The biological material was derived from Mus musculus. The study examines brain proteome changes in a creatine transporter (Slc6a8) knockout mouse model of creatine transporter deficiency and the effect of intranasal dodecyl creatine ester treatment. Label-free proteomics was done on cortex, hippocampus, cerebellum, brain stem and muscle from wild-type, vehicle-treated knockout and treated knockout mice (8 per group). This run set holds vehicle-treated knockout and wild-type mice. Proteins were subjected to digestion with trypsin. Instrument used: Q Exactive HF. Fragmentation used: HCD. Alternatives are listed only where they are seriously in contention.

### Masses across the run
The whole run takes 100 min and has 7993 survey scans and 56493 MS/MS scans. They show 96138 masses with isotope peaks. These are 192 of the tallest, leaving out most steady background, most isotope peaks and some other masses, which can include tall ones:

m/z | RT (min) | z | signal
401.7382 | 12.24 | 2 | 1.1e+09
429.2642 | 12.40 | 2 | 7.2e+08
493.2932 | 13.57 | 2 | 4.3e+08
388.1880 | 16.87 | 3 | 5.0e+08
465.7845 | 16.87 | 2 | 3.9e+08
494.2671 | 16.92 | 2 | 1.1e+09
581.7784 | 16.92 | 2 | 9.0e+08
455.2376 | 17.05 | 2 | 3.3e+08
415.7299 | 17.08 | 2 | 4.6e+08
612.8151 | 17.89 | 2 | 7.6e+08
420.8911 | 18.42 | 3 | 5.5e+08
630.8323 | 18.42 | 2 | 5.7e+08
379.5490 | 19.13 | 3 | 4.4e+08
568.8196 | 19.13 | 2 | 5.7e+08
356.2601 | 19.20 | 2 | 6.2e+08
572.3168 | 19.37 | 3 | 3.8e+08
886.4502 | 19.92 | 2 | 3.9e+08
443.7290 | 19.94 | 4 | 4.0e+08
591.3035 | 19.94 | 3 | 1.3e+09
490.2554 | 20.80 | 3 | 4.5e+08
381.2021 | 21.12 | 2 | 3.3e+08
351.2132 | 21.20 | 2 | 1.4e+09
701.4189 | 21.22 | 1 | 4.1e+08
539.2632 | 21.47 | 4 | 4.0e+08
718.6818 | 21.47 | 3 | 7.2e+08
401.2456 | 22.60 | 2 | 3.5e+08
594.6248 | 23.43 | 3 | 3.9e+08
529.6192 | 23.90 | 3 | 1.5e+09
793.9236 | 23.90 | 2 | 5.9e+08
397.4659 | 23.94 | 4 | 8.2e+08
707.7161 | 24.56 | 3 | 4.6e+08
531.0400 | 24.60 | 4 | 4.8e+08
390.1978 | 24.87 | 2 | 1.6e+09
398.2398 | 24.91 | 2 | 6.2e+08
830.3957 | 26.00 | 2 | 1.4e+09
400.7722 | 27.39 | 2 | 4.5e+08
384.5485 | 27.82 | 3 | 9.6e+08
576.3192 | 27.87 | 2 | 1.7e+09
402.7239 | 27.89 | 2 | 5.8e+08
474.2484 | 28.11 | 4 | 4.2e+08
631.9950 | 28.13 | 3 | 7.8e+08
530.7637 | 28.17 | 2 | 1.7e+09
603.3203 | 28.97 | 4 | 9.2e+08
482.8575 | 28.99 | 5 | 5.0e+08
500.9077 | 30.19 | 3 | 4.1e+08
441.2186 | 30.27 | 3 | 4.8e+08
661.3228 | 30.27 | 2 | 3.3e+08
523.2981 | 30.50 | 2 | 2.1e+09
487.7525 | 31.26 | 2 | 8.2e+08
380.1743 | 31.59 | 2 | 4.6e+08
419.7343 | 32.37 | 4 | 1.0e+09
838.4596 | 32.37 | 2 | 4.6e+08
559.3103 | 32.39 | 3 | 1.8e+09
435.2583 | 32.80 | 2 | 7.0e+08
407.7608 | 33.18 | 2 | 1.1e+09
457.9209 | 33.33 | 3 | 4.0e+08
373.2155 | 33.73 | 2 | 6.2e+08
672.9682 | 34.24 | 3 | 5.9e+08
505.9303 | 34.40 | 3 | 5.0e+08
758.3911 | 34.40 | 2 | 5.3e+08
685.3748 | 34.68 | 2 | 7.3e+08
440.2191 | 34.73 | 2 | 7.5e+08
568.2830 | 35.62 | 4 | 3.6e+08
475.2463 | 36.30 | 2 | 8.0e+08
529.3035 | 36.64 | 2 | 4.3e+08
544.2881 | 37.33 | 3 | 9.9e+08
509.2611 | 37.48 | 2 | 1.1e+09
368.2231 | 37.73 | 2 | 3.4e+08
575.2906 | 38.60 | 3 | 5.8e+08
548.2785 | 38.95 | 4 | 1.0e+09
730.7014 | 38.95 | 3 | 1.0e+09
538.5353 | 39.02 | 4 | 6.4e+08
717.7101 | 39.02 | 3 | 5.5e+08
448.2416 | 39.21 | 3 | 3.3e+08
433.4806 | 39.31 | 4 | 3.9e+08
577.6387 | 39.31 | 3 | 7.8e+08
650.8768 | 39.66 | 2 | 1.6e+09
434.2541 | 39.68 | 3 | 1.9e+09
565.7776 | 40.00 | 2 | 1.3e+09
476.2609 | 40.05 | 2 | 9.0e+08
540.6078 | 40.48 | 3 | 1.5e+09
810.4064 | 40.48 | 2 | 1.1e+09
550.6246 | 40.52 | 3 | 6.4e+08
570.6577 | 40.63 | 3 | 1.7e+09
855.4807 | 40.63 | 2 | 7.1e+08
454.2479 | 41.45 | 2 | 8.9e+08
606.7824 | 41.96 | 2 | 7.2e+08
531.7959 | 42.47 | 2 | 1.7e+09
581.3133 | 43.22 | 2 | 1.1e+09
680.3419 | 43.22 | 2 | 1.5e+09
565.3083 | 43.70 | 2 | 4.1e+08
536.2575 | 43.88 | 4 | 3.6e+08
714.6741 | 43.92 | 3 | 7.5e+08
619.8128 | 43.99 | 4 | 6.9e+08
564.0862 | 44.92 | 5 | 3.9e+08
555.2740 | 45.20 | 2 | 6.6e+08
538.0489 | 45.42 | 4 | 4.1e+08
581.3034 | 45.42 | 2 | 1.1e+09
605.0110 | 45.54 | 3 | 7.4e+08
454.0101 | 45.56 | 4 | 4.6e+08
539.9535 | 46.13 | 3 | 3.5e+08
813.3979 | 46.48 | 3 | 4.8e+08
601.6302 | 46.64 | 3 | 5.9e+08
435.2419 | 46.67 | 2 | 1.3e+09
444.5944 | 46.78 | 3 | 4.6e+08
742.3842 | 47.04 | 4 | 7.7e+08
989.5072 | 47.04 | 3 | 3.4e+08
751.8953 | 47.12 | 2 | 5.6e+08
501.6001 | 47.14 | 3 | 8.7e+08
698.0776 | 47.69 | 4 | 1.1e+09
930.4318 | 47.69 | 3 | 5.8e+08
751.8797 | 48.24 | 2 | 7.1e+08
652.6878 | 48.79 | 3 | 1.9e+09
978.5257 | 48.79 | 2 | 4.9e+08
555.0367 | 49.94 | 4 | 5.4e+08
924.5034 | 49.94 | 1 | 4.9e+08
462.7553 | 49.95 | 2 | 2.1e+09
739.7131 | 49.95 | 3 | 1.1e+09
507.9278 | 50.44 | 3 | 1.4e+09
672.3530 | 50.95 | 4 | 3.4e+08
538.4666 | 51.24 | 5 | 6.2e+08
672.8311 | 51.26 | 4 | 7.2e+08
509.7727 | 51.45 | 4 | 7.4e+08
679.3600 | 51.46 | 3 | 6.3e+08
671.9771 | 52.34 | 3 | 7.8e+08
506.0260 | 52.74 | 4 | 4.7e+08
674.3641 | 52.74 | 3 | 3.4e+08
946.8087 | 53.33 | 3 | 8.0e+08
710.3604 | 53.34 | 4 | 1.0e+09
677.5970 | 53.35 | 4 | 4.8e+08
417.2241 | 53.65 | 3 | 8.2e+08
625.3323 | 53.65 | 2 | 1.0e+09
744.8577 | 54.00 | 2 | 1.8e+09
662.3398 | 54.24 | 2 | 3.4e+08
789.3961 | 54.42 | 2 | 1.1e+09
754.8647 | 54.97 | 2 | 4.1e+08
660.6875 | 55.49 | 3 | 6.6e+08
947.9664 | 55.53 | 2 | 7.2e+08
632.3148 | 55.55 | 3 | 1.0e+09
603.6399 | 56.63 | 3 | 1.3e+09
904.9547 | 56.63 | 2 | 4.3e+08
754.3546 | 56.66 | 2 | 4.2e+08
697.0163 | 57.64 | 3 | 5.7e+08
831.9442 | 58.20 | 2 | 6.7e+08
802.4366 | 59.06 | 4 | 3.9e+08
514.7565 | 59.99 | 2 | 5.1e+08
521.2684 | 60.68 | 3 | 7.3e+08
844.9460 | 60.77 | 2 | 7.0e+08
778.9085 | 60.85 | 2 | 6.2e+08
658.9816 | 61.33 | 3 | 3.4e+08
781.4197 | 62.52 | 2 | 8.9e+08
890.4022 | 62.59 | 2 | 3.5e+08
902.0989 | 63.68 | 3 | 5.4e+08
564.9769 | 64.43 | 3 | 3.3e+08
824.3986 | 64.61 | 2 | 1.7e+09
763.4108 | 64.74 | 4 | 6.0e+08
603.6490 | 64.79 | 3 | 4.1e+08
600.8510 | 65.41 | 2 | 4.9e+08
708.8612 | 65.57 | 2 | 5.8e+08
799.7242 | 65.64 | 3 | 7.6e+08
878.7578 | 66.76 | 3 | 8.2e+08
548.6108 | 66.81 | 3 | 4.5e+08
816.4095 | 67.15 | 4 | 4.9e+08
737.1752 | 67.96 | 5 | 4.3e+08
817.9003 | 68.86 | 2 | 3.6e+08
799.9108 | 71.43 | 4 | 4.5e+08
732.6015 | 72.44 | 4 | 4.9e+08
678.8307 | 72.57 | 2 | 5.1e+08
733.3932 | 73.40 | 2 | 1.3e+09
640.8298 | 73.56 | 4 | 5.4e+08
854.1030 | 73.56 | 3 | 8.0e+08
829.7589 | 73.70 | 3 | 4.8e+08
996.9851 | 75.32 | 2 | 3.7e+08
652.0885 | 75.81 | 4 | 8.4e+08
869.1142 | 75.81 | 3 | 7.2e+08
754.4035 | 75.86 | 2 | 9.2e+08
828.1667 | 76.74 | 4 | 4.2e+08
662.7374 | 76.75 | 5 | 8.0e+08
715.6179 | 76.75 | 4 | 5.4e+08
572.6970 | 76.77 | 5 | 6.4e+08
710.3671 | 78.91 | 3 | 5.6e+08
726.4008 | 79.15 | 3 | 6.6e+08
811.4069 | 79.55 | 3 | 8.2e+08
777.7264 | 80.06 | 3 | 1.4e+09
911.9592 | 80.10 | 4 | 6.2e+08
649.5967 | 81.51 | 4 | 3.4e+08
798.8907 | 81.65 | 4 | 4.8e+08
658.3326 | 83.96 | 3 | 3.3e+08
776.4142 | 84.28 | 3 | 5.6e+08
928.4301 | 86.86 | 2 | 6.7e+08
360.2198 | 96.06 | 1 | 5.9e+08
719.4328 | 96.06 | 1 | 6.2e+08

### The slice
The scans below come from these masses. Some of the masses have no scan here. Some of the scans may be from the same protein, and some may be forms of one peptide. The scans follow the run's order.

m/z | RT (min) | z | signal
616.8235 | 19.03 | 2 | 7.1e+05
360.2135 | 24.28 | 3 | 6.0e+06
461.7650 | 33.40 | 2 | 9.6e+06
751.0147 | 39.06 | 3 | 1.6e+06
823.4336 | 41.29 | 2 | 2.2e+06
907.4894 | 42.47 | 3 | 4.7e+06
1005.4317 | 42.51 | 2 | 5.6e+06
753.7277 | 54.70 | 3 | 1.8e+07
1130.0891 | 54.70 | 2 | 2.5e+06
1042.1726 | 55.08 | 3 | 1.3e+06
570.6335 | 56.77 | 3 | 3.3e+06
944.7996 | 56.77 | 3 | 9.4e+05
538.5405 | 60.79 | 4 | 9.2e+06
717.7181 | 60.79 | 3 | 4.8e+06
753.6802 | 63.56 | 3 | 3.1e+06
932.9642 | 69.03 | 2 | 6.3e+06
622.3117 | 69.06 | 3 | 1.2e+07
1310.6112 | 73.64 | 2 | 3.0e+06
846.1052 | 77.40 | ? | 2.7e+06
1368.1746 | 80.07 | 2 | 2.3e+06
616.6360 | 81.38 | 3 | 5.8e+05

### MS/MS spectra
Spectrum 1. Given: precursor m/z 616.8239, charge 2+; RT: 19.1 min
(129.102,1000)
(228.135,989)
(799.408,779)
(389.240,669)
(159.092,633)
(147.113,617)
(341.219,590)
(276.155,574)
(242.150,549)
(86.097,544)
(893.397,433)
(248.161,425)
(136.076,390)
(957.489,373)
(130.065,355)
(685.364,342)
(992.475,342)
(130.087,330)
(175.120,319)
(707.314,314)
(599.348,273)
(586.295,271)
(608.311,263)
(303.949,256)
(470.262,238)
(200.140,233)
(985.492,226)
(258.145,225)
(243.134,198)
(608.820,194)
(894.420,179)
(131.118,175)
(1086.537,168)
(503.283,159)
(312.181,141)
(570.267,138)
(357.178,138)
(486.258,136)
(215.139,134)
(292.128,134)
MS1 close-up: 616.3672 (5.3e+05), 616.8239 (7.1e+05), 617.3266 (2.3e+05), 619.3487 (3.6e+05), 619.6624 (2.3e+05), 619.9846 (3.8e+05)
Fragment ions: 147.11 -> y1, 248.16 -> y2, 586.30 -> b5, 685.36 -> b6, 799.41 -> b7, 985.49 -> b8, 1086.54 -> b9, 129.10 -> y1-H2O, 130.09 -> y1-NH3, 957.49 -> a8, 608.31 -> parent-NH3++, 159.09 -> imm(W)
Possible identities:
#1 RETQAVNWTK, almost certain
Source protein: Titin (Ttn, A2ASS6)

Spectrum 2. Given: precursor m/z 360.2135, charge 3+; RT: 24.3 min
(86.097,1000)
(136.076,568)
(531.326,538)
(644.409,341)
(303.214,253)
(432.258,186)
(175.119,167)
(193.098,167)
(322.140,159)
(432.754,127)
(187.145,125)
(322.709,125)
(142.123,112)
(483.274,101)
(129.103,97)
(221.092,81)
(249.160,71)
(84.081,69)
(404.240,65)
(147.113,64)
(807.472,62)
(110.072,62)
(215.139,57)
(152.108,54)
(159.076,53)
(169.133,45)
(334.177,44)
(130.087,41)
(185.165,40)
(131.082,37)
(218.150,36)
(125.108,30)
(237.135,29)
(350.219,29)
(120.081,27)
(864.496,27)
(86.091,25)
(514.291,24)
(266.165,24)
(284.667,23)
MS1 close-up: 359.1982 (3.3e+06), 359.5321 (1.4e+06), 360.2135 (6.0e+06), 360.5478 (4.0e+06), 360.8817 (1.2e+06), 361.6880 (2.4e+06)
Fragment ions: 175.12 -> y1, 303.21 -> y2, 432.26 -> y3, 531.33 -> y4, 266.17 -> y4++, 644.41 -> y5, 322.71 -> y5++, 807.47 -> y6, 404.24 -> y6++, 864.50 -> y7, 432.75 -> y7++, 483.27 -> y8++, 215.14 -> b2, 187.15 -> a2, 131.08 -> TG-CO internal, 159.08 -> TG internal, 193.10 -> GY-CO internal, 221.09 -> GY internal, 322.14 -> TGY internal, 334.18 -> GYI internal, 84.08 -> imm(K-NH3), 86.10 -> imm(L/I), 136.08 -> imm(Y)
Possible identities:
#1 LTGYIVEKR, less likely
#2 ITGYLVEKR, less likely
#3 ITGYIVEKR, less likely
Source protein: Titin (Ttn, A2ASS6)

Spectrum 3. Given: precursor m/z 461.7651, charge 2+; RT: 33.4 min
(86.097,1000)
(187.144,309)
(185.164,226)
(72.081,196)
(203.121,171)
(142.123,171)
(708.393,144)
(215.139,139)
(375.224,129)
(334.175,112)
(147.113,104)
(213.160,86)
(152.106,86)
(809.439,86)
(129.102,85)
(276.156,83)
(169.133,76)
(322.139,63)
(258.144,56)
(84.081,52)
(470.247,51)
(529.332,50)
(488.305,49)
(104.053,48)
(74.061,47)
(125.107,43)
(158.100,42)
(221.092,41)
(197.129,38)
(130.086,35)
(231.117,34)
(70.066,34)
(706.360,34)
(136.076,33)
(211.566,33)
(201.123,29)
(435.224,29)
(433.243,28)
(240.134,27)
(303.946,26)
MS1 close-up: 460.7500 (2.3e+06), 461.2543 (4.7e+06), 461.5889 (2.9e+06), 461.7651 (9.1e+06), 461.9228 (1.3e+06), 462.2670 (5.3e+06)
Fragment ions: 147.11 -> y1, 276.16 -> y2, 375.22 -> y3, 488.31 -> y4, 708.39 -> y6, 809.44 -> y7, 215.14 -> b2, 435.22 -> b4, 129.10 -> y1-H2O, 130.09 -> y1-NH3, 258.14 -> y2-H2O, 197.13 -> b2-H2O, 187.14 -> a2, 185.16 -> IV-CO internal, 213.16 -> IV internal, 221.09 -> GY internal, 322.14 -> TGY internal, 334.18 -> GYI internal, 433.24 -> GYIV internal, 72.08 -> imm(V), 74.06 -> imm(T), 84.08 -> imm(K-NH3), 86.10 -> imm(L/I), 136.08 -> imm(Y)
Possible identities:
#1 LTGYIVEK, less likely
#2 ITGYLVEK, less likely
#3 ITGYIVEK, less likely
Source protein: Titin (Ttn, A2ASS6)

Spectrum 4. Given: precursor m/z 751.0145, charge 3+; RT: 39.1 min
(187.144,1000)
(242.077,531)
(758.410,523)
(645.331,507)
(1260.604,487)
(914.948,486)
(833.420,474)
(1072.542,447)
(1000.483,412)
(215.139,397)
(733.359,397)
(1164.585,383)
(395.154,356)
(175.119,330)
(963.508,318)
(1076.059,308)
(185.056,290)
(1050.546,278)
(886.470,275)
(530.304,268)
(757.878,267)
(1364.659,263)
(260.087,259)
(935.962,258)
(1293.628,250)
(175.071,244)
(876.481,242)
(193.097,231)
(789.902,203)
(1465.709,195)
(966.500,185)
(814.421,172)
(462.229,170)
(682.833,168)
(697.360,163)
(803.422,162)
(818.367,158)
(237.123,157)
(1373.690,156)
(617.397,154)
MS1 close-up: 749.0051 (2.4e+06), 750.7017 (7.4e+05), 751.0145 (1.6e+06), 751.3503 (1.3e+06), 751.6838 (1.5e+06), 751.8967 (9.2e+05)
Fragment ions: 617.40 -> y5, 876.48 -> y8, 963.51 -> y9, 1050.55 -> y10, 1164.59 -> y11, 1293.63 -> y12, 1364.66 -> y13, 682.83 -> y13++, 1465.71 -> y14, 733.36 -> y14++, 789.90 -> y15++, 833.42 -> y16++, 914.95 -> y17++, 260.09 -> b3, 185.06 -> b2-H2O, 242.08 -> b3-H2O, 175.07 -> a2, 187.14 -> LT-CO internal, 215.14 -> LT internal
Possible identities:
#1 DSGYYSLTAENSSGSDTQKIK, almost certain
Source protein: Titin (Ttn, A2ASS6)
Probably mixed in: KIAEQELLDASER [z=2] - 175.12 -> y1, 462.23 -> y4, 803.42 -> y7, 1260.60 -> y11, 1373.69 -> y12

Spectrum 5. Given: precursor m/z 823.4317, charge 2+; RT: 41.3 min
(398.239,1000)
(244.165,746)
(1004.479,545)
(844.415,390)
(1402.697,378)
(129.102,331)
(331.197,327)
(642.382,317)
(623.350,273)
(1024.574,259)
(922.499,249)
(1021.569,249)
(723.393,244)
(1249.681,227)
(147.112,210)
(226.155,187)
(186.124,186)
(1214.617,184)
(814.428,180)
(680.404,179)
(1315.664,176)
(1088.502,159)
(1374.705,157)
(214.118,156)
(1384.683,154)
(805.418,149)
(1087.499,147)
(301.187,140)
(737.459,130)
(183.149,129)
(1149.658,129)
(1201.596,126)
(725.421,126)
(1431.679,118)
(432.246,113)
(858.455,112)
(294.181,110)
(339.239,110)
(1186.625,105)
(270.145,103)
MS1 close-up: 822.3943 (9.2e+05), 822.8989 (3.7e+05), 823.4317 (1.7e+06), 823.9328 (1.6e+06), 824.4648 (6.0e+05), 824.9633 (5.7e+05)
Fragment ions: 147.11 -> y1, 244.17 -> y2, 331.20 -> y3, 432.25 -> y4, 642.38 -> y6, 858.46 -> y8, 723.39 -> y13++, 1004.48 -> b9, 1214.62 -> b11, 1315.66 -> b12, 1402.70 -> b13, 129.10 -> y1-H2O, 226.16 -> y2-H2O, 1384.68 -> b13-H2O, 1186.63 -> a11, 1374.71 -> a13, 814.43 -> parent-H2O++
Possible identities:
#1 AENRFGISEPLTSPK, almost certain
Source protein: Titin (Ttn, A2ASS6)
Probably mixed in: TADPIKVAEVPQPPGK [z=2] - 301.19 -> y3, 398.24 -> y4, 623.35 -> y6, 725.42 -> b7, 922.50 -> y9, 1021.57 -> y10, 1024.57 -> b10, 1149.66 -> y11, 1249.68 -> b12

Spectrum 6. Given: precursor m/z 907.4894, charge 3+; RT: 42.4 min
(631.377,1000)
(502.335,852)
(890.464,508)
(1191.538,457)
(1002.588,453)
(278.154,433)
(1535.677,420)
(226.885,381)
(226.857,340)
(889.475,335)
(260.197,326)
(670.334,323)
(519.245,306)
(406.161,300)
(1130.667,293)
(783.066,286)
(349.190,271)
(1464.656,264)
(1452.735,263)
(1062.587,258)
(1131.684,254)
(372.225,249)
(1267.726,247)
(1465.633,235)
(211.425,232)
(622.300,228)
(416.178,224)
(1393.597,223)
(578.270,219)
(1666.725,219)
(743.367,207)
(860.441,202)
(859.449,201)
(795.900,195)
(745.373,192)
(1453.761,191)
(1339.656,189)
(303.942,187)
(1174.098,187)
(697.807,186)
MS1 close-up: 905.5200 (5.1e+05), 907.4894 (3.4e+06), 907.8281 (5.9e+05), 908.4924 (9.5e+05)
Fragment ions: 260.20 -> y2, 1002.59 -> y10, 1130.67 -> y11, 1267.73 -> y12, 416.18 -> b4, 743.37 -> b7, 578.27 -> b11++, 1339.66 -> b13, 670.33 -> b13++, 1452.74 -> b14, 859.45 -> b16++, 1174.10 -> b23++
Possible identities:
#1 KGDDEVVTSSHLAIHKADGSSVLIIK selected as M+1, highly likely
Source protein: Titin (Ttn, A2ASS6)

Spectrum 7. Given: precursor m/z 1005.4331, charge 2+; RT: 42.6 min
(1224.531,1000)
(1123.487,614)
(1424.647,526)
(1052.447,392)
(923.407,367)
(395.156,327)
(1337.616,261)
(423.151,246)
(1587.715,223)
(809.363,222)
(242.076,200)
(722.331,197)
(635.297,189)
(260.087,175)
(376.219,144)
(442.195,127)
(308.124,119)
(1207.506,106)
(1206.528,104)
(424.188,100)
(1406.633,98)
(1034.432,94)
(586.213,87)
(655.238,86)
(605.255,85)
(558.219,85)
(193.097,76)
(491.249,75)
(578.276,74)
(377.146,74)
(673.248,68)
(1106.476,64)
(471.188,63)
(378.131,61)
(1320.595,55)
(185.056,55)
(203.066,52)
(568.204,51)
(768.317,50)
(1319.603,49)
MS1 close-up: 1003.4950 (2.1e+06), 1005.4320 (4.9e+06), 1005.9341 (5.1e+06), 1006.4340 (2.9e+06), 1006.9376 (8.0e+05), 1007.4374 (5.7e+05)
Relative to scan 4, this peptide measures about 241.17 Da lighter. The peaks in common include scan 4's b3. Shifted by that mass: scan 4's y5 to 376.22 (y3 here), y8 to 635.30 (y6 here), y9 to 722.33 (y7 here), y10 to 809.36 (y8 here), y11 to 923.41 (y9 here).
Fragment ions: 376.22 -> y3, 491.25 -> y4, 578.28 -> y5, 635.30 -> y6, 722.33 -> y7, 809.36 -> y8, 923.41 -> y9, 1052.45 -> y10, 1123.49 -> y11, 1224.53 -> y12, 1337.62 -> y13, 1424.65 -> y14, 1587.72 -> y15, 203.07 -> b2, 260.09 -> b3, 423.15 -> b4, 586.21 -> b5, 673.25 -> b6, 1034.43 -> y10-H2O, 1206.53 -> y12-H2O, 1207.51 -> y12-NH3, 1319.60 -> y13-H2O, 1320.60 -> y13-NH3, 1406.63 -> y14-H2O, 185.06 -> b2-H2O, 242.08 -> b3-H2O, 568.20 -> b5-H2O, 655.24 -> b6-H2O, 768.32 -> b7-H2O, 395.16 -> a4, 558.22 -> a5, 308.12 -> SGY internal, 471.19 -> SGYY internal
Possible identities:
#1 DSGYYSLTAENSSGSDTQK, almost certain
Source protein: Titin (Ttn, A2ASS6)

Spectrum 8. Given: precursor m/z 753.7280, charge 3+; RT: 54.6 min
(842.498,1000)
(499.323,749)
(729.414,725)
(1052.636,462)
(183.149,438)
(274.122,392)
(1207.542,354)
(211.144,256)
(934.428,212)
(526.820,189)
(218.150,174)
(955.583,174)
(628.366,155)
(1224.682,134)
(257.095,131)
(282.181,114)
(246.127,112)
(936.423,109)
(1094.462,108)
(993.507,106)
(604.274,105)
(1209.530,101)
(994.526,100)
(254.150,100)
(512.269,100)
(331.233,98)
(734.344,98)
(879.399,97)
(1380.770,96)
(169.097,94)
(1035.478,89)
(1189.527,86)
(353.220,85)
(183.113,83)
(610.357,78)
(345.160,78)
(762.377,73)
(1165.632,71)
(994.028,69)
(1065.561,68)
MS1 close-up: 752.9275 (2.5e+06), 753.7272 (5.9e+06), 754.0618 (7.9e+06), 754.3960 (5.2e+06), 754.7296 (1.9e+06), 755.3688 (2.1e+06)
Fragment ions: 218.15 -> y2, 331.23 -> y3, 499.32 -> y5, 628.37 -> y6, 729.41 -> y7, 842.50 -> y8, 955.58 -> y9, 1052.64 -> y10, 526.82 -> y10++, 1224.68 -> y12, 1380.77 -> y14, 274.12 -> b2, 345.16 -> b3, 879.40 -> b7, 936.42 -> b8, 1207.54 -> b11, 604.27 -> b11++, 610.36 -> y6-H2O, 1189.53 -> b11-H2O, 246.13 -> a2, 169.10 -> PA internal, 183.15 -> PI-CO internal, 211.14 -> PI internal, 282.18 -> PAI internal, 353.22 -> PAIA internal
Possible identities:
#1 IC(cam)AENKYGVGDPILTEPAIAK, almost certain
Source protein: Titin (Ttn, A2ASS6)

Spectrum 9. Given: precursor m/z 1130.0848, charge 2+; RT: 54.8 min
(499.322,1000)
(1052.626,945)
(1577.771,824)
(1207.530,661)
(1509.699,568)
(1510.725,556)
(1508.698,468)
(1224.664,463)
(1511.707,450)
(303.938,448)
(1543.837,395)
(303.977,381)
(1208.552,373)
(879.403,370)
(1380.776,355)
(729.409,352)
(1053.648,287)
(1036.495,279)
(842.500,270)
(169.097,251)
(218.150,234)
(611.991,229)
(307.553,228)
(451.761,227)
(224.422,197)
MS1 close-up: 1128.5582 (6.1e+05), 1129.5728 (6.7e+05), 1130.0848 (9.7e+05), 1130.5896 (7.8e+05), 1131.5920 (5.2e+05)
The same neutral mass as scan 8, in a different charge state and at about the same time. Shared peaks include scan 8's b11, y2, y5, y7, y8, y10, y12 and y14.
Fragment ions: 218.15 -> y2, 499.32 -> y5, 729.41 -> y7, 842.50 -> y8, 1052.63 -> y10, 1224.66 -> y12, 1380.78 -> y14, 1543.84 -> y15, 879.40 -> b7, 1207.53 -> b11, 169.10 -> PA internal
Possible identities:
#1 IC(cam)AENKYGVGDPILTEPAIAK, highly likely
Source protein: Titin (Ttn, A2ASS6)

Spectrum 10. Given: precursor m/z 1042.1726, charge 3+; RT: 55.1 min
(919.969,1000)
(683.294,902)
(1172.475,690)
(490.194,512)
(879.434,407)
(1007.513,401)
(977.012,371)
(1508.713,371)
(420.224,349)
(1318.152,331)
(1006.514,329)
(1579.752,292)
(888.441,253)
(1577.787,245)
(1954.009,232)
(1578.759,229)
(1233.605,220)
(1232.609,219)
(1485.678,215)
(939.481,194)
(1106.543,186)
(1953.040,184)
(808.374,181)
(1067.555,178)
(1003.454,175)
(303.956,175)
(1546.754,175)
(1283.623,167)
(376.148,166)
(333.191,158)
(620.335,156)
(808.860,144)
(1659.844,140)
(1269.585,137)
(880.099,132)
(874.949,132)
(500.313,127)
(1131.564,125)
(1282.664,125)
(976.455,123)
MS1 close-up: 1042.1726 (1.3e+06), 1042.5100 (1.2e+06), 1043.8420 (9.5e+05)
Fragment ions: 333.19 -> y2, 420.22 -> y3, 620.34 -> y5, 888.44 -> y7, 1003.45 -> y8, 1131.56 -> y9, 1232.61 -> y10, 1546.75 -> y13, 1659.84 -> y14, 1953.04 -> y17, 977.01 -> y17++, 1318.15 -> y23++, 490.19 -> b4, 1172.48 -> b10, 1578.76 -> b14, 919.97 -> y16-NH3++, 376.15 -> PYD internal, 683.29 -> PPGRC(cam)D internal, 1233.61 -> y10 isotope, 1579.75 -> b14 isotope
Possible identities:
#1 NPYDPPGRC(cam)DPPVISNITKDHMTVSWK, highly likely
Source protein: Titin (Ttn, A2ASS6)

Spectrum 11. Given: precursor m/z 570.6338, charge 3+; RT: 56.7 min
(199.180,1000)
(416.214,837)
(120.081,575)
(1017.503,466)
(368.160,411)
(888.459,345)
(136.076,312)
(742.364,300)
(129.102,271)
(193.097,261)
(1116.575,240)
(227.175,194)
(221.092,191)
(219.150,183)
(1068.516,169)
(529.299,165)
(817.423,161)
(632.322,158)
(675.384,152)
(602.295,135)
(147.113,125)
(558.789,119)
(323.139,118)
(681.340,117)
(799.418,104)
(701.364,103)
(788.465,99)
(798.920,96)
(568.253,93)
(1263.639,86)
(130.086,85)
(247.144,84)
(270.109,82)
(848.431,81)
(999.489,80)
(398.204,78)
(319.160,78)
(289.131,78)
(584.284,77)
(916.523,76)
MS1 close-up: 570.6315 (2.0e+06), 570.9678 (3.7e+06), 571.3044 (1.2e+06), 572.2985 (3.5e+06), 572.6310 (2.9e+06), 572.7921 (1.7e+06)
Fragment ions: 147.11 -> y1, 319.16 -> y3, 416.21 -> y4, 529.30 -> y5, 817.42 -> y7, 888.46 -> y8, 1017.50 -> y9, 1116.58 -> y10, 558.79 -> y10++, 1263.64 -> y11, 632.32 -> y11++, 742.36 -> y13++, 227.18 -> b2, 129.10 -> y1-H2O, 130.09 -> y1-NH3, 398.20 -> y4-H2O, 799.42 -> y7-H2O, 999.49 -> y9-H2O, 675.38 -> b6-H2O, 199.18 -> a2, 193.10 -> GY-CO internal, 219.15 -> FV-CO internal, 221.09 -> GY internal, 247.14 -> FV internal, 270.11 -> PGD internal, 289.13 -> C(cam)K internal, 368.16 -> GYF internal, 120.08 -> imm(F), 136.08 -> imm(Y)
Possible identities:
#1 IIGYFVEAC(cam)KLPGDK, almost certain
Source protein: Titin (Ttn, A2ASS6)

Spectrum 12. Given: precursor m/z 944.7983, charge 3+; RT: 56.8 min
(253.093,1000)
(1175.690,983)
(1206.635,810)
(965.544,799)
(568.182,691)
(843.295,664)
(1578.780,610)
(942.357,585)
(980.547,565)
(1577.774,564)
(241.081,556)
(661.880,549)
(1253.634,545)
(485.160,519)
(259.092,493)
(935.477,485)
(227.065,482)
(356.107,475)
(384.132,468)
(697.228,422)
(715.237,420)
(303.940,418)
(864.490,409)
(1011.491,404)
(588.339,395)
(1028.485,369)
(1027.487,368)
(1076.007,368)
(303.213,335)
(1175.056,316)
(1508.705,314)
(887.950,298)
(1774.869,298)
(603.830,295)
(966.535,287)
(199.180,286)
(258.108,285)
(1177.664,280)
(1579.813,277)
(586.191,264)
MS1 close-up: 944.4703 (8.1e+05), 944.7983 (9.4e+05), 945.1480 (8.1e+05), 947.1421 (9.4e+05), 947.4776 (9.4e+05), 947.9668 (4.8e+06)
Fragment ions: 303.21 -> y2, 864.49 -> y7, 965.54 -> y8, 588.34 -> y10++, 887.95 -> y17++, 253.09 -> b2, 384.13 -> b3
Possible identities:
#1 DHMTVSWKAPADDGGSPITGYLVEKR selected as M+2, highly likely
Source protein: Titin (Ttn, A2ASS6)

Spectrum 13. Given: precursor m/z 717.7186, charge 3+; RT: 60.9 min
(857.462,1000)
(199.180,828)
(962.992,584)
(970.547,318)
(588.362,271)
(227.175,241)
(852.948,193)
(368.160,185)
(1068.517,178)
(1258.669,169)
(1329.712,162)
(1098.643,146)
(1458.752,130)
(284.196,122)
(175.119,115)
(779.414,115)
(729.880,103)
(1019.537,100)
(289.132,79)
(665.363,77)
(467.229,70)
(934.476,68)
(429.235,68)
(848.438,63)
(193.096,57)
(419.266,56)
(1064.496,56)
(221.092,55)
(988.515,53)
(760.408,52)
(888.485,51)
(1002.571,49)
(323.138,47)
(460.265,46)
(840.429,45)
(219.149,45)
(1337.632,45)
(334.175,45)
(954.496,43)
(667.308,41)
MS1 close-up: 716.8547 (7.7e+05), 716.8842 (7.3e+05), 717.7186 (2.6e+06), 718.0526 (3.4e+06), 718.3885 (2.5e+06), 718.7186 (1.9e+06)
Against scan 11, this peptide measures about 441.25 Da heavier. Shared peaks include scan 11's b2. Shifted by that mass: that scan's y1 to 588.36 (y4 here), y3 to 760.41 (y6 here), y4 to 857.46 (y7 here), y5 to 970.55 (y8 here), y7 to 1258.67 (y10 here).
Fragment ions: 175.12 -> y1, 460.27 -> y3, 588.36 -> y4, 760.41 -> y6, 857.46 -> y7, 429.24 -> y7++, 970.55 -> y8, 1098.64 -> y9, 1258.67 -> y10, 1329.71 -> y11, 665.36 -> y11++, 1458.75 -> y12, 729.88 -> y12++, 779.41 -> y13++, 852.95 -> y14++, 934.48 -> y15++, 962.99 -> y16++, 1019.54 -> y17++, 227.18 -> b2, 284.20 -> b3, 840.43 -> y7-NH3, 199.18 -> a2, 193.10 -> GY-CO internal, 221.09 -> GY internal, 289.13 -> C(cam)K internal, 334.18 -> IGY internal, 368.16 -> GYF internal, 467.23 -> GYFV internal
Possible identities:
#1 IIGYFVEAC(cam)KLPGDKWVR, almost certain
Source protein: Titin (Ttn, A2ASS6)

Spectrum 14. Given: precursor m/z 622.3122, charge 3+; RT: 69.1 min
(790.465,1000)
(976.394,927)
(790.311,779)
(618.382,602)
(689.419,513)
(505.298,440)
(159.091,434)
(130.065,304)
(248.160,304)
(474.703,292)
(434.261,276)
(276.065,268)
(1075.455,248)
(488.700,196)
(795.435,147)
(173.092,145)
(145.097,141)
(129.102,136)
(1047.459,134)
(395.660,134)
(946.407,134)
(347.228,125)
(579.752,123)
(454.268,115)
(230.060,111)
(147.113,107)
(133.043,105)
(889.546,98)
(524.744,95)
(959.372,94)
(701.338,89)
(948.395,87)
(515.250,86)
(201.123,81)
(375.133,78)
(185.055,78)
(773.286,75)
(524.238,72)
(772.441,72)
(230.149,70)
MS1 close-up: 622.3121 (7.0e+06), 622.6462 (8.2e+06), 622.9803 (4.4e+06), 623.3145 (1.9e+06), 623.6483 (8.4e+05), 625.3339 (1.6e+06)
Fragment ions: 147.11 -> y1, 248.16 -> y2, 347.23 -> y3, 434.26 -> y4, 505.30 -> y5, 618.38 -> y6, 689.42 -> y7, 790.47 -> y8, 795.44 -> y15++, 276.07 -> b2, 375.13 -> b3, 790.31 -> b7, 395.66 -> b7++, 976.39 -> b8, 488.70 -> b8++, 1075.46 -> b9, 129.10 -> y1-H2O, 230.15 -> y2-H2O, 773.29 -> b7-NH3, 959.37 -> b8-NH3, 579.75 -> b10-H2O++, 133.04 -> a1, 948.40 -> a8, 145.10 -> TA-CO internal, 173.09 -> TA internal, 201.12 -> VT internal, 159.09 -> imm(W)
Possible identities:
#1 C(cam)DVSRGDWVTALASVTK, almost certain
Source protein: Titin (Ttn, A2ASS6)

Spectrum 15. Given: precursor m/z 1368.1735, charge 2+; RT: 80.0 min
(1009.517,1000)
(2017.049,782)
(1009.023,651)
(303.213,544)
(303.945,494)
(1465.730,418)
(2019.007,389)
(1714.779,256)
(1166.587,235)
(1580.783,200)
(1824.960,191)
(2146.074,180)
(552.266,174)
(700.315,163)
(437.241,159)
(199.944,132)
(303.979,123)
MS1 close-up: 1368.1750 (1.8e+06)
Fragment ions: 303.21 -> y2, 1580.78 -> y14, 2017.05 -> y18, 1009.02 -> y18++, 2146.07 -> y19, 1166.59 -> y20++, 700.32 -> b6-H2O, 437.24 -> EPPL internal, 552.27 -> PPLED internal, 1009.52 -> y18++ isotope
Possible identities:
#1 AMLSWEPPLEDGGSEITNYIIDKR selected as M+1, about even
Source protein: Titin (Ttn, A2ASS6), if the peptide is right

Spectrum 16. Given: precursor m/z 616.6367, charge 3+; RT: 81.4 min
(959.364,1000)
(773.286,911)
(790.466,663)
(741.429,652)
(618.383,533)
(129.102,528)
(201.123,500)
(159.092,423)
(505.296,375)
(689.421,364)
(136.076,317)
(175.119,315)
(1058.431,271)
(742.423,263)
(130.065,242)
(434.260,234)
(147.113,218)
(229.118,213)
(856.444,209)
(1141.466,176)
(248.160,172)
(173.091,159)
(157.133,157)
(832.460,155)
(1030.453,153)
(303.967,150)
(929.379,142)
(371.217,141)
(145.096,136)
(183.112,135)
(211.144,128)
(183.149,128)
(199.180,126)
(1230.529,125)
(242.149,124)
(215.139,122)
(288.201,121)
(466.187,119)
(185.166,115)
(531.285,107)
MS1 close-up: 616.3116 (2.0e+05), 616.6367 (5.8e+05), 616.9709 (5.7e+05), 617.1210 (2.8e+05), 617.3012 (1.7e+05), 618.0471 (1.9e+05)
Relative to scan 14, this peptide measures about 17.03 Da lighter. Shared peaks include scan 14's y1, y2, y4, y5, y6, y7 and y8. Shifted by that mass: that scan's b7 to 773.29, b8 to 959.36, b9 to 1058.43.
Fragment ions: 147.11 -> y1, 248.16 -> y2, 434.26 -> y4, 505.30 -> y5, 618.38 -> y6, 689.42 -> y7, 790.47 -> y8, 773.29 -> b7, 959.36 -> b8, 1058.43 -> b9, 1230.53 -> b11, 129.10 -> y1-H2O, 1141.47 -> b10-H2O, 145.10 -> TA-CO internal, 173.09 -> TA internal, 183.11 -> VT-H2O internal, 201.12 -> VT internal, 159.09 -> imm(W)
Possible identities:
#1 C(pyrocam)DVSRGDWVTALASVTK, more likely than not
Source protein: Titin (Ttn, A2ASS6), if the peptide is right

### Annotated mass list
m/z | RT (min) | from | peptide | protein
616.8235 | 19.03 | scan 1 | RETQAVNWTK | Ttn
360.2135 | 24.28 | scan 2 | LTGYIVEKR (I or L uncertain) | Ttn
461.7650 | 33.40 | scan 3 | LTGYIVEK (I or L uncertain) | Ttn
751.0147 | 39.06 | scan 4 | DSGYYSLTAENSSGSDTQKIK | Ttn
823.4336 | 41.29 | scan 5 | AENRFGISEPLTSPK | Ttn
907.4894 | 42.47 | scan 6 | KGDDEVVTSSHLAIHKADGSSVLIIK selected as M+1 | Ttn
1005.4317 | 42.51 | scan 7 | DSGYYSLTAENSSGSDTQK | Ttn
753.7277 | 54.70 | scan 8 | IC(cam)AENKYGVGDPILTEPAIAK | Ttn
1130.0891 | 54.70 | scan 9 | IC(cam)AENKYGVGDPILTEPAIAK | Ttn
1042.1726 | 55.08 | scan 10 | NPYDPPGRC(cam)DPPVISNITKDHMTVSWK | Ttn
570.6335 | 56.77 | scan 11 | IIGYFVEAC(cam)KLPGDK | Ttn
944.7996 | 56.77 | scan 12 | DHMTVSWKAPADDGGSPITGYLVEKR selected as M+2 | Ttn
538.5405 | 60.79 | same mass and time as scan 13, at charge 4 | IIGYFVEAC(cam)KLPGDKWVR | Ttn
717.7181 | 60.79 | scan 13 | IIGYFVEAC(cam)KLPGDKWVR | Ttn
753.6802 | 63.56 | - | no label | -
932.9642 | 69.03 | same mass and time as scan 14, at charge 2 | C(cam)DVSRGDWVTALASVTK | Ttn
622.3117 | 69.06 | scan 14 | C(cam)DVSRGDWVTALASVTK | Ttn
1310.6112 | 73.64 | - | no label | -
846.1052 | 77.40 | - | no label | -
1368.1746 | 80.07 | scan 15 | AMLSWEPPLEDGGSEITNYIIDKR selected as M+1 (uncertain) | Ttn, if the peptide is right
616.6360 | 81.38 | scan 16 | C(pyrocam)DVSRGDWVTALASVTK (uncertain) | Ttn, if the peptide is right

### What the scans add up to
- Scans 1, 2, 3, 4, 5, 6, 7, 8, 9, 10, 11, 12, 13 and 14: 13 peptides of Titin (Ttn, A2ASS6). These scans cover residues 20723-20748, 20754-20774, 20821-20837, 20857-20871, 21010-21027 and 21251-21325 of its 35213 residues. Scans 15 and 16 may belong here too.